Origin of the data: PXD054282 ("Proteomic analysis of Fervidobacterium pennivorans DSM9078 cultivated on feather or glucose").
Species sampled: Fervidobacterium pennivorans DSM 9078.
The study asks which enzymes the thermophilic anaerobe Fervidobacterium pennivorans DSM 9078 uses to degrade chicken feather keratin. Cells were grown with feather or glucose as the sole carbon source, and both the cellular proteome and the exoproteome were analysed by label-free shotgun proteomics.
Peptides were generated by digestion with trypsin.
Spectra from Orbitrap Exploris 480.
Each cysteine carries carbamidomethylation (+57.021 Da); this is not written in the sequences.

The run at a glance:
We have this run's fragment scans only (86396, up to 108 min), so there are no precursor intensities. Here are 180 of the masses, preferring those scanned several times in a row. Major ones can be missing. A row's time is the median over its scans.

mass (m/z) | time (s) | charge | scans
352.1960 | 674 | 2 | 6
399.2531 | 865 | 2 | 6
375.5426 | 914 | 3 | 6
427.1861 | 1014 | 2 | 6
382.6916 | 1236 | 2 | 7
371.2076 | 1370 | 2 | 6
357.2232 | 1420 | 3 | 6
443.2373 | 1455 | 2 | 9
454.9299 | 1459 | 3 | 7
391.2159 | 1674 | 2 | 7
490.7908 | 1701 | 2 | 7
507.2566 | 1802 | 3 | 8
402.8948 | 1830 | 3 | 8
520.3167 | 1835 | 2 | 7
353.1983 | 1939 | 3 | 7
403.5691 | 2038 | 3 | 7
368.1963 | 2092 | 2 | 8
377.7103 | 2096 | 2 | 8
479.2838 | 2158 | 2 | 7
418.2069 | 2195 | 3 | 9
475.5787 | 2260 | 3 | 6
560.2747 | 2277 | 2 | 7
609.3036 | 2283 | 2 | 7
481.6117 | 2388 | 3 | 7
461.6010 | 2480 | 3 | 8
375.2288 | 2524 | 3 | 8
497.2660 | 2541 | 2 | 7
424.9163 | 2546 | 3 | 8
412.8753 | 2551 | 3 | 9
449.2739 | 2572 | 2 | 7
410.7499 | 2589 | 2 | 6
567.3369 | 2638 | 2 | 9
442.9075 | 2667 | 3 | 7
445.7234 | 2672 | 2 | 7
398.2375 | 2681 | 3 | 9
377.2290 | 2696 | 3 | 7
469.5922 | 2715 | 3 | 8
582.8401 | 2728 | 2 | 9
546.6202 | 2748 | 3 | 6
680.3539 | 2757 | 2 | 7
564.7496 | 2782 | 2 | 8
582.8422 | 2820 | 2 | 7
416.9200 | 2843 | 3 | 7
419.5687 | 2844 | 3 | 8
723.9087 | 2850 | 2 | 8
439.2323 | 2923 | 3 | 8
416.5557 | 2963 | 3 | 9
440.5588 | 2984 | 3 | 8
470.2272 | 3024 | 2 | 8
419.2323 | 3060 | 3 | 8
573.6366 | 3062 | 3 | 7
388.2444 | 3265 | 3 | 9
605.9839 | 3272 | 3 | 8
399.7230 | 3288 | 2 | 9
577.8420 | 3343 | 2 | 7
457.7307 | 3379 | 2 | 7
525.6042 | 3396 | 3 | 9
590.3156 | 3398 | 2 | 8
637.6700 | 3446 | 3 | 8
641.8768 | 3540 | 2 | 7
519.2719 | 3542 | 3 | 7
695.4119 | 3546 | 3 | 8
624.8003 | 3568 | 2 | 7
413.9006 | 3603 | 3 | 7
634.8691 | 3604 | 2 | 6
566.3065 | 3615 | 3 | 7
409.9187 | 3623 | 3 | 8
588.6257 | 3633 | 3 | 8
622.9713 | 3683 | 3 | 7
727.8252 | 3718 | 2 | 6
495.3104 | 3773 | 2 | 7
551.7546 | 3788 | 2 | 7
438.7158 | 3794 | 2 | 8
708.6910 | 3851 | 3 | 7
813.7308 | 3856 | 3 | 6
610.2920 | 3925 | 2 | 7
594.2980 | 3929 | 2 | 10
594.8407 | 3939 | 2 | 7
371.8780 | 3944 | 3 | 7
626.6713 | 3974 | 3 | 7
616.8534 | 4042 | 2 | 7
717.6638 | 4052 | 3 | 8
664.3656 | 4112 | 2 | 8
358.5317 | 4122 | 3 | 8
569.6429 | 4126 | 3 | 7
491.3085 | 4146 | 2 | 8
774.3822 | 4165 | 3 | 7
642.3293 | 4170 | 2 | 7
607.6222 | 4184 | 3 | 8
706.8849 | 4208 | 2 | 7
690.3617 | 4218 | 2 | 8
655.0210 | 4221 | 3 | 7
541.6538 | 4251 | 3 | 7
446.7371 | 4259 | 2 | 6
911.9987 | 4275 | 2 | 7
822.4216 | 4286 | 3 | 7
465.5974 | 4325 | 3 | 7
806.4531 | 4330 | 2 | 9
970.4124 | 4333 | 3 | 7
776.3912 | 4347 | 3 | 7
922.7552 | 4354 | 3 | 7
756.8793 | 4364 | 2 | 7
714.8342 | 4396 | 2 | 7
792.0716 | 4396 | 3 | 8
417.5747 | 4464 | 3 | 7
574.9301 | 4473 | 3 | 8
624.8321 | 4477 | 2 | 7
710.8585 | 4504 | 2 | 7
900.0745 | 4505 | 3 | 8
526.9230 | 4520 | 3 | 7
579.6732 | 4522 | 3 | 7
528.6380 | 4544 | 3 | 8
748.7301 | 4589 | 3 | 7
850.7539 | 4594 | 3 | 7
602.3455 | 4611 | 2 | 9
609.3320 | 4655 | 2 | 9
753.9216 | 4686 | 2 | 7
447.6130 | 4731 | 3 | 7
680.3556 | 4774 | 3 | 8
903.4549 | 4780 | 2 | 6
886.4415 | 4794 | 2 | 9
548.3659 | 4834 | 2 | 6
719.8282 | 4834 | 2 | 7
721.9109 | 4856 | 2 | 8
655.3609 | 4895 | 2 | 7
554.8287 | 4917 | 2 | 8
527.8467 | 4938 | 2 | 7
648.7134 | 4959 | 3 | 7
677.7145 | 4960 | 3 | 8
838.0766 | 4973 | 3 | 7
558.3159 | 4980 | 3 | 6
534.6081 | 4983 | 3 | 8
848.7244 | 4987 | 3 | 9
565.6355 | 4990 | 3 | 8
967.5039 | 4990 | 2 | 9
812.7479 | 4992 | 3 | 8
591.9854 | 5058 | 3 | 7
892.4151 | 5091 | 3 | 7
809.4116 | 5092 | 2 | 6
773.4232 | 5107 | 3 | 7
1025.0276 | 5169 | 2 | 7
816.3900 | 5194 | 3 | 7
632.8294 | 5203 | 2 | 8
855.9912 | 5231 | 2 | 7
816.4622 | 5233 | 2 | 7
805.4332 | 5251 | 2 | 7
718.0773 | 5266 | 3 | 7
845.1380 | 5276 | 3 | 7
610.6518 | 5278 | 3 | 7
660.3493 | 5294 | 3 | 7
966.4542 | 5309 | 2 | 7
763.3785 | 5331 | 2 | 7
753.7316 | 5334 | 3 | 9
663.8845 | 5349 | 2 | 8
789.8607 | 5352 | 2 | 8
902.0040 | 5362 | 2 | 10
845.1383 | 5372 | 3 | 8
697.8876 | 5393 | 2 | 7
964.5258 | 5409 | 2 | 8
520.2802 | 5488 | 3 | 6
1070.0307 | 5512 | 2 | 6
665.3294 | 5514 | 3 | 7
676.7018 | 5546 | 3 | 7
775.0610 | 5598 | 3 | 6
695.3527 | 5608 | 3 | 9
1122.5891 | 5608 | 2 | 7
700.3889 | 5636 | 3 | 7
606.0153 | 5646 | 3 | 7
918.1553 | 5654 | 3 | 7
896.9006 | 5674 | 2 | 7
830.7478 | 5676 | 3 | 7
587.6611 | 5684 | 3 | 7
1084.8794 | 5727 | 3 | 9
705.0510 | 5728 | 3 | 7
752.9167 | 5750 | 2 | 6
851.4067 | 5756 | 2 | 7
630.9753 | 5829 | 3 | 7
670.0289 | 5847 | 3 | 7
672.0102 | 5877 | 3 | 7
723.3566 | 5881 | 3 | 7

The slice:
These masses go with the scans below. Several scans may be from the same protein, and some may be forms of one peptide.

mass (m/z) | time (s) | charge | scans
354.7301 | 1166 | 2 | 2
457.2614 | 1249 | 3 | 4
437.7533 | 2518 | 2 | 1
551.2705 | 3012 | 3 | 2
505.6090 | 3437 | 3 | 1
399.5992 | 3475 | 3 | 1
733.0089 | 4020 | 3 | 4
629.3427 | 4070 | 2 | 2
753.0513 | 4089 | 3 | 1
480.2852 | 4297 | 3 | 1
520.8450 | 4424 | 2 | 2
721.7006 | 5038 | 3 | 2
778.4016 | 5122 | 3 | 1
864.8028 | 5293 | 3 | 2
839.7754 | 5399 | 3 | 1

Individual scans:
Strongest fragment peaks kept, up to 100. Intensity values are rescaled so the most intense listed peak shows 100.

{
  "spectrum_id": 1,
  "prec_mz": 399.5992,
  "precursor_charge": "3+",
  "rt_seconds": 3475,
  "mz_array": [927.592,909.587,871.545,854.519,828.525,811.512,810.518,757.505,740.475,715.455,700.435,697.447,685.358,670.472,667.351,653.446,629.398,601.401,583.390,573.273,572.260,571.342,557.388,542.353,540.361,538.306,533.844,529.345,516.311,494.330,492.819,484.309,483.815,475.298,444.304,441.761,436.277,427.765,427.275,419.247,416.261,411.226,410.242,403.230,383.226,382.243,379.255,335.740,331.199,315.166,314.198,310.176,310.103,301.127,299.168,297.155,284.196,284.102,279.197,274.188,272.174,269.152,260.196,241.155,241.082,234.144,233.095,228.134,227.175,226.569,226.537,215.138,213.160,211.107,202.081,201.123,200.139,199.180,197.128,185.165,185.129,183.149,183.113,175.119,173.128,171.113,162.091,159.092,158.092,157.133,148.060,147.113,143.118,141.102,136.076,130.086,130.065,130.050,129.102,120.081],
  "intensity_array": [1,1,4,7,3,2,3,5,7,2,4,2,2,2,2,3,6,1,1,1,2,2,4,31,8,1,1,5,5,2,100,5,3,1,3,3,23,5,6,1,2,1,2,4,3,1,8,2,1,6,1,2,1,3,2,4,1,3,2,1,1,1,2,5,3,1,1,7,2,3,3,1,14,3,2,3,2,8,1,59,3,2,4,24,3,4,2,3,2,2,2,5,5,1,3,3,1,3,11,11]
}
Peaks accounted for: 175.119: y1, 444.304: y3, 557.388: y4, 279.197: y4^2, 670.472: y5, 335.740: y5^2, 757.505: y6, 379.255: y6^2, 871.545: y7, 436.277: y7^2, 492.819: y8^2, 542.353: y9^2, 213.160: b2, 158.092: y1-NH3, 427.275: y3-NH3, 540.361: y4-NH3, 653.446: y5-NH3, 740.475: y6-NH3, 854.519: y7-NH3, 427.765: y7-NH3^2, 483.815: y8-H2O^2, 484.309: y8-NH3^2, 533.844: y9-NH3^2, 185.165: a2, 173.128: int. SI-CO, 183.113: int. SI-H2O, 199.180: int. II-CO, 200.139: int. LN-CO, 201.123: int. SI, 202.081: int. NS, 227.175: int. II, 228.134: int. LN, 297.155: int. LNS-H2O, 315.166: int. LNS
Assignment: LVLNSIIIRR (prob. 99%)

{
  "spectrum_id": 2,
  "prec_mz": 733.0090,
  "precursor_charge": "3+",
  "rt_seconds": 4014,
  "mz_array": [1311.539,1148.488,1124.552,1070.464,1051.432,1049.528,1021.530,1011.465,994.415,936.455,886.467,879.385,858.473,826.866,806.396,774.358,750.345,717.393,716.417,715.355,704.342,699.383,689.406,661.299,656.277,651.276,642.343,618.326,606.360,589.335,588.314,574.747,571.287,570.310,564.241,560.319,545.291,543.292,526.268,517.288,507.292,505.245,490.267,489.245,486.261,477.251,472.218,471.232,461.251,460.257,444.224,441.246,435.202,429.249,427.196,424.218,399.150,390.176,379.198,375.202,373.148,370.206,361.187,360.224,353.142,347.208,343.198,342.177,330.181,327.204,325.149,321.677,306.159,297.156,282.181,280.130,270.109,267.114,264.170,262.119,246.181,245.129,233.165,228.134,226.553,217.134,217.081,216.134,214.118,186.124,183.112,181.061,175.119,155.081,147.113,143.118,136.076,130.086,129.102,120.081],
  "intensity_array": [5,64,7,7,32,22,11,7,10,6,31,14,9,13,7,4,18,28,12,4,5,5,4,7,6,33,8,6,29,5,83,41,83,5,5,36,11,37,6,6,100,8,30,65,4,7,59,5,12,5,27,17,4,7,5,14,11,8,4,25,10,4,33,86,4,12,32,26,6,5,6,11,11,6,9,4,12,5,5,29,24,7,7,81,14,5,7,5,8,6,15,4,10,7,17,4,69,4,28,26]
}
Peaks accounted for: no ion series assigned
Assignment: no reliable match

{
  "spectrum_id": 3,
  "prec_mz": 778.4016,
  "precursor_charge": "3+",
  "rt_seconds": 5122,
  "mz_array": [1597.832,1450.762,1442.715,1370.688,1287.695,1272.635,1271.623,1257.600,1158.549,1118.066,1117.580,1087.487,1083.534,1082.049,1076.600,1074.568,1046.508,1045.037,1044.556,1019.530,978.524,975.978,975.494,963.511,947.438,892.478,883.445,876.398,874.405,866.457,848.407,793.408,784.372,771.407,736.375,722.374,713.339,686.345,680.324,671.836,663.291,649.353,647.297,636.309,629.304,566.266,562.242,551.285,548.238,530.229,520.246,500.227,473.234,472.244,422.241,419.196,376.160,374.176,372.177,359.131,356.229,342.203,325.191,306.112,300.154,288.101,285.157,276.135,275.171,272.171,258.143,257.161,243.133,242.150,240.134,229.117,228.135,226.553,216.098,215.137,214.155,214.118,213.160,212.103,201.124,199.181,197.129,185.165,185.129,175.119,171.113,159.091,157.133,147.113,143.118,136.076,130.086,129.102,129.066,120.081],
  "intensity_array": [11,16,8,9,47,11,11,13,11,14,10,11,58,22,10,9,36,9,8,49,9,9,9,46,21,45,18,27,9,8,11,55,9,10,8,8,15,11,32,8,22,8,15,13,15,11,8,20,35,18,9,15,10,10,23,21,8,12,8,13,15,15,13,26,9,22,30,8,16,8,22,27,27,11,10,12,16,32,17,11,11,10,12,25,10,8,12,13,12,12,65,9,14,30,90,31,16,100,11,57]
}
Peaks accounted for: 147.113: y1, 275.171: y2, 422.241: y3, 551.285: y4, 680.324: y5, 793.408: y6, 892.478: y7, 963.511: y8, 1076.600: y9, 1287.695: y11, 1450.762: y12, 1597.832: y13, 975.494: y17^2, 1082.049: y20^2, 171.113: b2, 228.135: b3, 285.157: b4, 736.375: b9, 883.445: b10, 1046.508: b11, 1257.600: b13, 629.304: b13^2, 1370.688: b14, 129.102: y1-H2O, 130.086: y1-NH3, 257.161: y2-H2O, 258.143: y2-NH3, 1045.037: y19-NH3^2, 143.118: a2, 129.066: int. AG, 157.133: int. LA-CO, 185.129: int. LA, 185.165: int. VL-CO, 201.124: int. VT, 212.103: int. PN, 213.160: int. VL, 214.118: int. GGV, 215.137: int. LE-CO, 216.098: int. TGG, 243.133: int. LE, 276.135: int. FQ, 342.203: int. VLE, 372.177: int. LEE, 120.081: immonium F, 136.076: immonium Y
Assignment: VAGGVTGGHFYPNLAVLEEFQK (prob. 99%)

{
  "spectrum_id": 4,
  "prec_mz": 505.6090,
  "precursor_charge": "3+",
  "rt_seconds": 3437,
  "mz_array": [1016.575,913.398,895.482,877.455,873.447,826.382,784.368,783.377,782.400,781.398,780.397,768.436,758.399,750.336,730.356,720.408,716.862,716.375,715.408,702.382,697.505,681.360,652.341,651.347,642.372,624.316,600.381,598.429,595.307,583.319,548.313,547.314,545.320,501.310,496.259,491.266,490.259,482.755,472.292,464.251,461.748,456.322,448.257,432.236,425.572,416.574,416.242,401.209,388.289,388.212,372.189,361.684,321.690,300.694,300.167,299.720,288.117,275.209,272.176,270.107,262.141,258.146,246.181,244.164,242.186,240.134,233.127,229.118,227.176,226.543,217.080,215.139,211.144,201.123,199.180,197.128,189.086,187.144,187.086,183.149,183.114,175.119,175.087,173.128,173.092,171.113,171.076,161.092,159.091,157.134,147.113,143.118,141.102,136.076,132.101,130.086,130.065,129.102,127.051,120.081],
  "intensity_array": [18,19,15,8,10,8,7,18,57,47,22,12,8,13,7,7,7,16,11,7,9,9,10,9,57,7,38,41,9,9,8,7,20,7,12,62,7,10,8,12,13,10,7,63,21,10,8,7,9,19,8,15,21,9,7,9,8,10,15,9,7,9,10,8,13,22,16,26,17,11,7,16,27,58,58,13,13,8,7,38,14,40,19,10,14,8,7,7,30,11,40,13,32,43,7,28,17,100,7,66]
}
Peaks accounted for: 175.119: y1, 432.236: y3, 545.320: y4, 642.372: y5, 321.690: y5^2, 258.146: b2, 702.382: b6, 873.447: b8, 240.134: b2-H2O, 159.091: immonium W
Assignment: EKIMVTGNPIWAR (prob. 99%)

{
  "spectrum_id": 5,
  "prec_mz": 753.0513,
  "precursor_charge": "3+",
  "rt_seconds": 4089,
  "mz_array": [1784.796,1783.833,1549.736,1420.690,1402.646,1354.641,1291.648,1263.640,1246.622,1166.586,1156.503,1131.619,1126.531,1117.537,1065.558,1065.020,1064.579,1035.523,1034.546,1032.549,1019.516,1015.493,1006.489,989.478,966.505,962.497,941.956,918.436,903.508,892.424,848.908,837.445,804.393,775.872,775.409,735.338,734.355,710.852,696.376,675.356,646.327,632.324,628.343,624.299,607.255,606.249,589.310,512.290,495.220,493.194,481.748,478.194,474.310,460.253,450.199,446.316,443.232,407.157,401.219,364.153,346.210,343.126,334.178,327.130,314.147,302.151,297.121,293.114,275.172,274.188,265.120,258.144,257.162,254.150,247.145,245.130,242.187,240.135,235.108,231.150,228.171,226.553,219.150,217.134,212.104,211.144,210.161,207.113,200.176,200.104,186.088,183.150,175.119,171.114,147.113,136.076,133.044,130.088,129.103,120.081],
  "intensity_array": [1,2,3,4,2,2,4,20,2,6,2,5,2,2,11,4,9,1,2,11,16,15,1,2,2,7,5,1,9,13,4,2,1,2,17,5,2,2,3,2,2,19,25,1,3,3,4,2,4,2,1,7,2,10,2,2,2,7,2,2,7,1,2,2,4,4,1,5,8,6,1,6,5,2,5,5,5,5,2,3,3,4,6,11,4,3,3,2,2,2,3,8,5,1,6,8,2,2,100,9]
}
Peaks accounted for: 175.119: y1, 274.188: y2, 628.343: y5, 775.409: y6, 903.508: y7, 1032.549: y8, 1131.619: y9, 1291.648: y10, 646.327: y10^2, 1420.690: y11, 710.852: y11^2, 1549.736: y12, 848.908: y13^2, 1783.833: y14, 892.424: y14^2, 941.956: y15^2, 1015.493: y16^2, 1065.020: y17^2, 228.171: b2, 474.310: b4, 837.445: b7, 966.505: b8, 1126.531: b9, 1354.641: b11, 257.162: y2-NH3, 1006.489: y16-H2O^2, 210.161: b2-H2O, 211.144: b2-NH3, 200.176: a2, 446.316: a4, 334.178: int. FVS, 364.153: int. SFE, 493.194: int. SFEE, 120.081: immonium F, 133.044: immonium C(cam)
Assignment: KVFVSFEECVEKFPQEVR (prob. 99%)

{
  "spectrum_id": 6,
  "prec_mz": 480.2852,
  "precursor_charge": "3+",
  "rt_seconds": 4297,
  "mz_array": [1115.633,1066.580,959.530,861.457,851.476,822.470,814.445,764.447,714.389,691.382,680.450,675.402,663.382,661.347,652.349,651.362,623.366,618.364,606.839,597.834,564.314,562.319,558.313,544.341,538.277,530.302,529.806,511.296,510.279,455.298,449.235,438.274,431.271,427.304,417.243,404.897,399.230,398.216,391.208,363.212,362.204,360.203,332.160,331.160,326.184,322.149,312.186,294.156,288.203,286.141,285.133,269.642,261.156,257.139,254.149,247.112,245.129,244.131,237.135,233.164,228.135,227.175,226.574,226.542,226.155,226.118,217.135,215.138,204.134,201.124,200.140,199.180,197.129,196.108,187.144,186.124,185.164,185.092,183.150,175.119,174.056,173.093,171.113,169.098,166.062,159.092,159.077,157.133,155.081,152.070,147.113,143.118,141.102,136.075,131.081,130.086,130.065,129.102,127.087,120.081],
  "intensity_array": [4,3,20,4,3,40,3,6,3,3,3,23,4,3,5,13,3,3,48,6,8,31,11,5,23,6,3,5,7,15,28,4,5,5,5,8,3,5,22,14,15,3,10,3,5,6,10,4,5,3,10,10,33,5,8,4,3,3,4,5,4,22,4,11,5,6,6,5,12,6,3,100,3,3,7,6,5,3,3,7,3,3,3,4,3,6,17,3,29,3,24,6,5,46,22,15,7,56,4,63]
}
Peaks accounted for: 147.113: y1, 204.134: y2, 261.156: y3, 131.081: y3^2, 362.204: y4, 449.235: y5, 562.319: y6, 675.402: y7, 822.470: y8, 959.530: y9, 529.806: y10^2, 558.313: y11^2, 606.839: y12^2, 404.897: y12^3, 663.382: y13^2, 227.175: b2, 764.447: b7, 618.364: b12^2, 129.102: y1-H2O, 130.086: y1-NH3, 186.124: y2-H2O, 244.131: y3-NH3, 173.093: y4-NH3^2, 597.834: y12-H2O^2, 199.180: a2, 127.087: int. PG-CO, 155.081: int. PG, 159.077: int. TG, 201.124: int. LS, 237.135: int. VH, 254.149: int. PGV, 257.139: int. HF-CO, 285.133: int. HF, 294.156: int. GVH, 391.208: int. PGVH, 398.216: int. HFI, 538.277: int. PGVHF, 651.362: int. PGVHFI, 120.081: immonium F
Assignment: LLPGVHFILSTGGK (prob. 99%)

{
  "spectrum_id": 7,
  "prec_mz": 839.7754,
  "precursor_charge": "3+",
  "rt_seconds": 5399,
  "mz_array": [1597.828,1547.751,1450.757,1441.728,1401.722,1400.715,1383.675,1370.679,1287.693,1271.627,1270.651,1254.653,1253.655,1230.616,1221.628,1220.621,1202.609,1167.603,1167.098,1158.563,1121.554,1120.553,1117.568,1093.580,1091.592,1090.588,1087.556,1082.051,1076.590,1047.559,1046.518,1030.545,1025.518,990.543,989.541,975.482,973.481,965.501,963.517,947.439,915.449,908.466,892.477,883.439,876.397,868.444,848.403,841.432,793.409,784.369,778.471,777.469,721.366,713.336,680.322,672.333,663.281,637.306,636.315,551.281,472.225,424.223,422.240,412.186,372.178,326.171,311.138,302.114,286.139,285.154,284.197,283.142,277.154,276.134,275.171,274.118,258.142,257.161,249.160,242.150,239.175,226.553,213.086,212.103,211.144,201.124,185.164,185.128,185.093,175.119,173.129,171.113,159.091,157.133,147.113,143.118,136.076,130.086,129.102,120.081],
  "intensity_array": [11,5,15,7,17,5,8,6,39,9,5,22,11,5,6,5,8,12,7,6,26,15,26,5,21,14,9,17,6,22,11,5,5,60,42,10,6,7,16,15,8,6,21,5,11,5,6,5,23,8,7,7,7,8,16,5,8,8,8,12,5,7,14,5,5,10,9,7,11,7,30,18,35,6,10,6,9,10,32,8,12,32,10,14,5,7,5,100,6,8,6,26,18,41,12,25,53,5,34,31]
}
Against scan 3, the neutral mass is about 184.12 Da heavier. Shared peaks include that scan's y7, y8, y9, y11, y12, y13, y17^2 and y20^2. Shifted by that mass, divided by the ion's charge: scan 3's b11 to 1230.616 (b13 here), b13 to 1441.728 (b15 here), b13^2 to 721.366 (b15^2 here).
Peaks accounted for: 147.113: y1, 275.171: y2, 422.240: y3, 551.281: y4, 680.322: y5, 793.409: y6, 892.477: y7, 963.517: y8, 1076.590: y9, 1287.693: y11, 1450.757: y12, 1597.828: y13, 975.482: y17^2, 1082.051: y20^2, 1117.568: y21^2, 1167.098: y22^2, 1202.609: y23^2, 185.128: b2, 284.197: b3, 1230.616: b13, 1441.728: b15, 721.366: b15^2, 129.102: y1-H2O, 130.086: y1-NH3, 257.161: y2-H2O, 258.142: y2-NH3, 157.133: a2, 242.150: int. AVA, 285.154: int. VAGG, 372.178: int. LEE, 120.081: immonium F, 136.076: immonium Y, 1167.603: y22^2 iso1
Assignment: IAVAGGVTGGHFYPNLAVLEEFQK (prob. 99%)
Likely also present: LYFYTPDIVVYQR, charge 2, m/z 838.94; its peaks: 175.119: y1, 277.154: b2, 424.223: b3, 989.541: y8, 1090.588: y9, 1253.655: y10, 1400.715: y11

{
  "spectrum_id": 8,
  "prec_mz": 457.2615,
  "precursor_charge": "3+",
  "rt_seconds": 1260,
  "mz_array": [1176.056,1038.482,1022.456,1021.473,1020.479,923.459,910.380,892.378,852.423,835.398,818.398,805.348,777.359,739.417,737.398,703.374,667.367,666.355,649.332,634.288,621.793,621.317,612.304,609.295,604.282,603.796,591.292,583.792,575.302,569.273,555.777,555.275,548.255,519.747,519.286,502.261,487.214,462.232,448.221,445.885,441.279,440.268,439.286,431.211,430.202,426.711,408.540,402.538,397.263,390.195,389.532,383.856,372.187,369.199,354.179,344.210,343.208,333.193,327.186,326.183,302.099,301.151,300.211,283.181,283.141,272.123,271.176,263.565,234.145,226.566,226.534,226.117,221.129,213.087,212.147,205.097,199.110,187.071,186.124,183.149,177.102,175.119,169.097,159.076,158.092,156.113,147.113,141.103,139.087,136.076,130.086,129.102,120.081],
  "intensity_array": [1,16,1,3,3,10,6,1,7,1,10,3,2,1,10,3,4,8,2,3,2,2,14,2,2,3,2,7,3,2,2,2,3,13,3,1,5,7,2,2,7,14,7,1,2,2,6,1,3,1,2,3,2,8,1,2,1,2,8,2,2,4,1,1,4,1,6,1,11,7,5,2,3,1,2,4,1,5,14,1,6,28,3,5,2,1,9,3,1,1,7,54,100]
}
Peaks accounted for: no ion series assigned
Assignment: no confident match
A peptide near this m/z would explain some peaks: FGKDADAFRESK, charge 3, m/z 457.56; its peaks: 147.113: y1, 205.097: b2, 234.145: y2, 333.193: b3, 448.221: b4, 519.286: y4, 666.355: y5, 737.398: y6, 852.423: y7, 923.459: y8, 1038.482: y9

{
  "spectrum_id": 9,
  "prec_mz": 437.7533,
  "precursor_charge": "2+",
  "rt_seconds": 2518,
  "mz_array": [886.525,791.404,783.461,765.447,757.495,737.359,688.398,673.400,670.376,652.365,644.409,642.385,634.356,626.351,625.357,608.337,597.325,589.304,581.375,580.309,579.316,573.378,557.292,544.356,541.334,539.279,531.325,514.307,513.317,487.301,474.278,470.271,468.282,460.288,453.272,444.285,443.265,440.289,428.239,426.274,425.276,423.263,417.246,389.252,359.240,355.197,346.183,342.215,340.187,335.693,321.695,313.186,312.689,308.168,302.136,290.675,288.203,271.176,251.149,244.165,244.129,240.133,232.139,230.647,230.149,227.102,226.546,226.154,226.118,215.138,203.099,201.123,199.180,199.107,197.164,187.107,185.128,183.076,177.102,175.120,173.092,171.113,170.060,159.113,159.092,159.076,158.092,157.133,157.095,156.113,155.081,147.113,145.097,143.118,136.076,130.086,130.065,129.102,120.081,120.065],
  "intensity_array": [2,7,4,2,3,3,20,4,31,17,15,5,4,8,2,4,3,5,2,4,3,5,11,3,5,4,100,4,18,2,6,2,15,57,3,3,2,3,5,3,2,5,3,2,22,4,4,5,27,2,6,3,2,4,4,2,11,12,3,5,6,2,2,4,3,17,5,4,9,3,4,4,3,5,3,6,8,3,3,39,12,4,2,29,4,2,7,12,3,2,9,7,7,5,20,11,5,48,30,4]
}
Peaks accounted for: 175.120: y1, 389.252: y3, 460.288: y4, 230.647: y4^2, 573.378: y5, 688.398: y6, 187.107: b2, 302.136: b3, 158.092: y1-NH3, 443.265: y4-NH3, 335.693: y6-H2O^2, 159.113: a2
Assignment: SVDLAITR (prob. 50%)
Likely also present: TTKPELIATAIR, charge 3, m/z 438.60; its peaks: 288.203: y2, 359.240: y3, 531.325: y5, 557.292: b5, 644.409: y6, 670.376: b6, 757.495: y7, 783.461: b7

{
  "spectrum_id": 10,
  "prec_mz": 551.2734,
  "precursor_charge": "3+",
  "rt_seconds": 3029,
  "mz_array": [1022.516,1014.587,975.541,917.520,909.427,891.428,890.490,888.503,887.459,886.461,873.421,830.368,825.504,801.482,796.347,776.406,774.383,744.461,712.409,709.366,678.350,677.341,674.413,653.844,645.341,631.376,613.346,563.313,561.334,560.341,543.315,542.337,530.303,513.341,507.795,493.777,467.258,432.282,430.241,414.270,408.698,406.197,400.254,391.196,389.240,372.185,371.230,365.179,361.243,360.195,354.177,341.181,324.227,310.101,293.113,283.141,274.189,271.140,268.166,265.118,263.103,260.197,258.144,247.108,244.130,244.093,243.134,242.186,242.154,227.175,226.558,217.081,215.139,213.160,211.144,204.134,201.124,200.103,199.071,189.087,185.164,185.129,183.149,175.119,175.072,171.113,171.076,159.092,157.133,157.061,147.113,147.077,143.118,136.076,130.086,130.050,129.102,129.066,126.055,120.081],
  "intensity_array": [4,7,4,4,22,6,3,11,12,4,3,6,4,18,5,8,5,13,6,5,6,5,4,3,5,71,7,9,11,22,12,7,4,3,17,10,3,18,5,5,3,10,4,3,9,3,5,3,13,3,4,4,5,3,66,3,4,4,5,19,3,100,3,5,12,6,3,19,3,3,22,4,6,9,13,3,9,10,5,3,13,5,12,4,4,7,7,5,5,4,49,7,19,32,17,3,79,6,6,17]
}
Peaks accounted for: 147.113: y1, 260.197: y2, 361.243: y3, 561.334: y5, 674.413: y6, 917.520: y8, 1014.587: y9, 507.795: y9^2, 653.844: y11^2, 217.081: b2, 129.102: y1-H2O, 130.086: y1-NH3, 242.186: y2-H2O, 543.315: y5-H2O, 563.313: y10-H2O^2, 645.341: y11-NH3^2, 709.366: y12-H2O^2, 199.071: b2-H2O, 189.087: a2, 341.181: int. PDK, 136.076: immonium Y
Assignment: ESEYEPDKLAETIK (prob. 55%); or ESEYEPDKLEATIK (prob. 45%)
The order of two neighbouring residues is in doubt.
Likely also present: LPIVM(ox)AVANR, charge 2, m/z 550.32; its peaks: 175.119: y1, 211.144: b2, 324.227: b3, 530.303: y5, 677.341: y6, 776.406: y7

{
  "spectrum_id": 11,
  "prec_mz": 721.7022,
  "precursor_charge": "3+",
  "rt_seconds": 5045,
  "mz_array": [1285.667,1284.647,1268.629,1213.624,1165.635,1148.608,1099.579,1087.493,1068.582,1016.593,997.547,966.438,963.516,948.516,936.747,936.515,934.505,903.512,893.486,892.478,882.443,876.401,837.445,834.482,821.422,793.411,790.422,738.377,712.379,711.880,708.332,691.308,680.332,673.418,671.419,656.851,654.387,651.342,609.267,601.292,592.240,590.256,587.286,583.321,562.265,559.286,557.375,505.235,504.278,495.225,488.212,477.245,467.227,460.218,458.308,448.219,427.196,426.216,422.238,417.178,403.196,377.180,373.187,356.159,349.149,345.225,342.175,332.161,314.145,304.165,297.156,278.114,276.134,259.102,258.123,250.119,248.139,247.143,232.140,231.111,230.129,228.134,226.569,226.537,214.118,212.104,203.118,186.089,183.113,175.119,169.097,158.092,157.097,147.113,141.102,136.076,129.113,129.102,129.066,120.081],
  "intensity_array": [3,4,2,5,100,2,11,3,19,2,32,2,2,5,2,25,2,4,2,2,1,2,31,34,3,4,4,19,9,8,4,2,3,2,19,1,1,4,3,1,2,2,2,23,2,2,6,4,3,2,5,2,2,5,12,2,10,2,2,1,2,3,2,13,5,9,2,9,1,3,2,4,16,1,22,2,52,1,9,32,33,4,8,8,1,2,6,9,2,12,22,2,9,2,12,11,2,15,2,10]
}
Compared with scan 3, the neutral mass is about 170.10 Da lighter. Recurring here: that scan's y1, y3, y5, y6, y7 and y8. Moved by the same mass: scan 3's b11 to 876.401 (b9 here), b13 to 1087.493 (b11 here).
Peaks accounted for: 147.113: y1, 422.238: y3, 680.332: y5, 793.411: y6, 892.478: y7, 963.516: y8, 214.118: b3, 876.401: b9, 1087.493: b11, 129.102: y1-H2O, 790.422: y13-H2O^2, 297.156: b4-H2O, 120.081: immonium F, 136.076: immonium Y, 893.486: y7 iso1
Assignment: GGVTGGHFYPNLAVLEEFQK (prob. 55%); or IIEHVNDGANYSDIAVIYR at M+1 (prob. 25%)
The fragments do not clearly separate these candidates.

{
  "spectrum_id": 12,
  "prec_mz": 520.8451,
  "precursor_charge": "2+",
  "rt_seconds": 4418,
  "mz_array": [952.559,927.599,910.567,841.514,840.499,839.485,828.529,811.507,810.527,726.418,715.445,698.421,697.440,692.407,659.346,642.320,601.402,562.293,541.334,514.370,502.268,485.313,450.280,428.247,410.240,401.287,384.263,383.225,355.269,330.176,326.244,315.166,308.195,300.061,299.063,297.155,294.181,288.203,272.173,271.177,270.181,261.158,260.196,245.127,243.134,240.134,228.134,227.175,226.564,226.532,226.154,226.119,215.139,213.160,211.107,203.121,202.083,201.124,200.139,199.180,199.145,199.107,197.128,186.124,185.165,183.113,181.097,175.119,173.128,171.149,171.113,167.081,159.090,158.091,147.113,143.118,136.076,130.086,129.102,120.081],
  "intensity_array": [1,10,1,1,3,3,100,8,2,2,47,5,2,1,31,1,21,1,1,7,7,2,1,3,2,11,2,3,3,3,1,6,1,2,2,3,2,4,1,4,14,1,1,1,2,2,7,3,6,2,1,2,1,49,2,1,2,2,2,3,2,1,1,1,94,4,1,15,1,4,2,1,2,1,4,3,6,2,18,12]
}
Against scan 1, the neutral mass is about 156.10 Da lighter. The peaks in common include that scan's b2 and y1. Moved by the same mass: that scan's y3 to 288.203 (y2 here), y4 to 401.287 (y3 here), y5 to 514.370 (y4 here), y6 to 601.402 (y5 here), y7 to 715.445 (y6 here).
Peaks accounted for: 175.119: y1, 288.203: y2, 401.287: y3, 514.370: y4, 601.402: y5, 715.445: y6, 828.529: y7, 927.599: y8, 213.160: b2, 326.244: b3, 158.091: y1-NH3, 271.177: y2-NH3, 384.263: y3-NH3, 697.440: y6-H2O, 698.421: y6-NH3, 810.527: y7-H2O, 811.507: y7-NH3, 910.567: y8-NH3, 185.165: a2, 173.128: int. SI-CO, 183.113: int. SI-H2O, 199.180: int. II-CO, 200.139: int. LN-CO, 201.124: int. SI, 202.083: int. NS, 227.175: int. II, 228.134: int. LN, 297.155: int. LNS-H2O, 315.166: int. LNS, 428.247: int. LNSI
Assignment: LVLNSIIIR (prob. 99%)

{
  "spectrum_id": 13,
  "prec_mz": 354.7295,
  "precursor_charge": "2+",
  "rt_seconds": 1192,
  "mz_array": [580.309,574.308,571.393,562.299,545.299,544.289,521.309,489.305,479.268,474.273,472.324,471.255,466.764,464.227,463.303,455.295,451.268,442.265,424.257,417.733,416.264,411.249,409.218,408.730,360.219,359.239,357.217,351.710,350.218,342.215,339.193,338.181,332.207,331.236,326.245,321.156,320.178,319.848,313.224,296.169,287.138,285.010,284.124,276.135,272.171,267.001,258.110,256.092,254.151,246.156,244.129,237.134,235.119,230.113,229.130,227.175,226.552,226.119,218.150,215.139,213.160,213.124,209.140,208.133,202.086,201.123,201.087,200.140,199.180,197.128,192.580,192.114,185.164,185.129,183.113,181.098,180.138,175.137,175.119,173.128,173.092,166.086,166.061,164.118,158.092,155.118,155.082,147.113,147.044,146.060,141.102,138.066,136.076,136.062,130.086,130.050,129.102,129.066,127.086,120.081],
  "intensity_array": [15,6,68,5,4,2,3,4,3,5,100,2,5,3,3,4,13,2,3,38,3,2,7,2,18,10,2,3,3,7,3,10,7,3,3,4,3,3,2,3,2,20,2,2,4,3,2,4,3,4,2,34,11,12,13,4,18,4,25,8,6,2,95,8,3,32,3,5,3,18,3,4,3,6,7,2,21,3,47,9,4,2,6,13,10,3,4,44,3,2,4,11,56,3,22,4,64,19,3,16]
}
Peaks accounted for: no ion series assigned
Assignment: unknown

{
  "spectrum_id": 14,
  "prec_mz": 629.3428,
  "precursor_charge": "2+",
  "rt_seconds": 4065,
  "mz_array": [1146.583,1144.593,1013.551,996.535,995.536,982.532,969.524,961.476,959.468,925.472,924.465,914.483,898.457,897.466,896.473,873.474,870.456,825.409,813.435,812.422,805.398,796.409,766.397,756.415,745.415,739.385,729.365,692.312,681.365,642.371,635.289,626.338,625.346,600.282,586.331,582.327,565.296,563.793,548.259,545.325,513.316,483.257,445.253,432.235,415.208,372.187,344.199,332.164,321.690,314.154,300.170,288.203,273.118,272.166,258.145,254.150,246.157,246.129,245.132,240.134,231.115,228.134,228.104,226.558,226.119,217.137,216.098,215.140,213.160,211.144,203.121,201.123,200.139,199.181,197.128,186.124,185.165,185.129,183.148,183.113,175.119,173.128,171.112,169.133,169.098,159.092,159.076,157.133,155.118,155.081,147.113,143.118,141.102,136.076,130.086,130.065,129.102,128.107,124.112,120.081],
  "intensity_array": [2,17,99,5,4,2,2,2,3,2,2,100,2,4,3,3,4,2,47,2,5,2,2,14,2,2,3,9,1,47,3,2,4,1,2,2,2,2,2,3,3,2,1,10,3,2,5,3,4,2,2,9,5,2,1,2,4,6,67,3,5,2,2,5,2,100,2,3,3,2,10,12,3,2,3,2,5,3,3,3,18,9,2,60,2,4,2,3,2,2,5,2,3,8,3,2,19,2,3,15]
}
Against scan 4, the neutral mass is about 257.13 Da lighter. The peaks in common include scan 4's y1, y3, y4, y5 and y5^2.
Peaks accounted for: 175.119: y1, 246.157: y2, 432.235: y3, 545.325: y4, 642.371: y5, 321.690: y5^2, 756.415: y6, 813.435: y7, 914.483: y8, 1013.551: y9, 1144.593: y10, 245.132: b2, 344.199: b3, 415.208: y3-NH3, 625.346: y5-NH3, 739.385: y6-NH3, 796.409: y7-NH3, 896.473: y8-H2O, 995.536: y9-H2O, 563.793: y10-H2O^2, 217.137: a2, 159.076: int. TG, 173.128: int. VT-CO, 183.113: int. VT-H2O, 183.148: int. PI-CO, 201.123: int. VT, 203.121: int. MV-CO, 211.144: int. PI, 231.115: int. MV, 240.134: int. VTG-H2O, 258.145: int. VTG, 273.118: int. TGN, 300.170: int. IW, 314.154: int. MVT-H2O, 332.164: int. MVT, 372.187: int. VTGN, 159.092: immonium W, 996.535: y9-H2O iso1
Assignment: IMVTGNPIWAR (prob. 99%)

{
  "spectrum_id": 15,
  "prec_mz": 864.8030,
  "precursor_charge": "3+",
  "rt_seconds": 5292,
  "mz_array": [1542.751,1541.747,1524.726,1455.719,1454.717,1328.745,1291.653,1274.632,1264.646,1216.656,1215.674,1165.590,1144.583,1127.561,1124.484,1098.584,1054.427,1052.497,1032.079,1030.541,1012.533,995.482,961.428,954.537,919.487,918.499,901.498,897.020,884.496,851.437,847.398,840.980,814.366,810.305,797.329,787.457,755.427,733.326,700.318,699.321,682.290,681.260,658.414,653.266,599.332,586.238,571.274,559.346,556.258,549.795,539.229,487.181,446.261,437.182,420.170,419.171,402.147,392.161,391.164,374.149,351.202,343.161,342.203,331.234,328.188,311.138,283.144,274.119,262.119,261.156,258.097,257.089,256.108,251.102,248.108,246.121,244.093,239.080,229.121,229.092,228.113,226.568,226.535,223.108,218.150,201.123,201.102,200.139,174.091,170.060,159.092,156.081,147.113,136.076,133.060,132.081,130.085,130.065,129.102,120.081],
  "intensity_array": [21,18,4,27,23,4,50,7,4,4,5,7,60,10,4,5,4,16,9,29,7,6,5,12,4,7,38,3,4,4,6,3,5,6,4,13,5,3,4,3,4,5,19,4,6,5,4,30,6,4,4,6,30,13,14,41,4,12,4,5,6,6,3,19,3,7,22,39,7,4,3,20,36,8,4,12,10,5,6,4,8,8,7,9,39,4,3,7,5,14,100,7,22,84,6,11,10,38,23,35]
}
Peaks accounted for: 147.113: y1, 261.156: y2, 851.437: y8, 995.482: y10, 1052.497: y11, 1165.590: y12, 1264.646: y13, 919.487: y18^2, 755.427: b7, 918.499: b8, 1215.674: b11, 1328.745: b12, 129.102: y1-H2O, 130.085: y1-NH3, 1098.584: b10-H2O, 549.795: b10-H2O^2, 599.332: b11-H2O^2, 120.081: immonium F, 136.076: immonium Y
Assignment: EGKVELVYPTVIVIGGSGGSEFLNK (prob. 90%)
Likely also present: WSYFNENEVLDIAK, charge 2, m/z 864.42; its peaks: 218.150: y2, 274.119: b2, 331.234: y3, 437.182: b3, 446.261: y4, 559.346: y5, 658.414: y6, 787.457: y7, 901.498: y8, 1030.541: y9, 1144.583: y10, 1291.653: y11, 1454.717: y12, 1541.747: y13

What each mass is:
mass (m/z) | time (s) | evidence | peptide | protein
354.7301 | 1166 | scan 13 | unknown | -
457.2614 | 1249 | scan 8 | unknown | -
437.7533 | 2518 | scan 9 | SVDLAITR (uncertain) | murG, if the peptide is right
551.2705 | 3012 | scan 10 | ESEYEPDKLAETIK (uncertain) | murG, if the peptide is right
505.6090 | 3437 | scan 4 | EKIMVTGNPIWAR | murG
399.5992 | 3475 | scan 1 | LVLNSIIIRR | murG
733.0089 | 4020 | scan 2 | unknown | -
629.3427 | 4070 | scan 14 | IMVTGNPIWAR | murG
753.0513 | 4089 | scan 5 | KVFVSFEECVEKFPQEVR | murG
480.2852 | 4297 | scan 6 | LLPGVHFILSTGGK | murG
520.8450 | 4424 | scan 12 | LVLNSIIIR | murG
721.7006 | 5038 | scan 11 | GGVTGGHFYPNLAVLEEFQK (uncertain) | murG, if the peptide is right
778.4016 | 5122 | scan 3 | VAGGVTGGHFYPNLAVLEEFQK | murG
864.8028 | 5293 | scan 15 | EGKVELVYPTVIVIGGSGGSEFLNK | murG
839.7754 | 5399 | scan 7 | IAVAGGVTGGHFYPNLAVLEEFQK | murG

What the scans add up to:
- Scans 1, 3, 4, 5, 6, 7, 12, 14 and 15: 9 peptides of UDP-N-acetylglucosamine--N-acetylmuramyl-(pentapeptide) pyrophosphoryl-undecaprenol N-acetylglucosamine transferase (murG, H9UEK2). These scans cover residues 14-37, 90-99, 153-208 and 216-229 of its 351 residues. Scans 9, 10 and 11 may belong here too.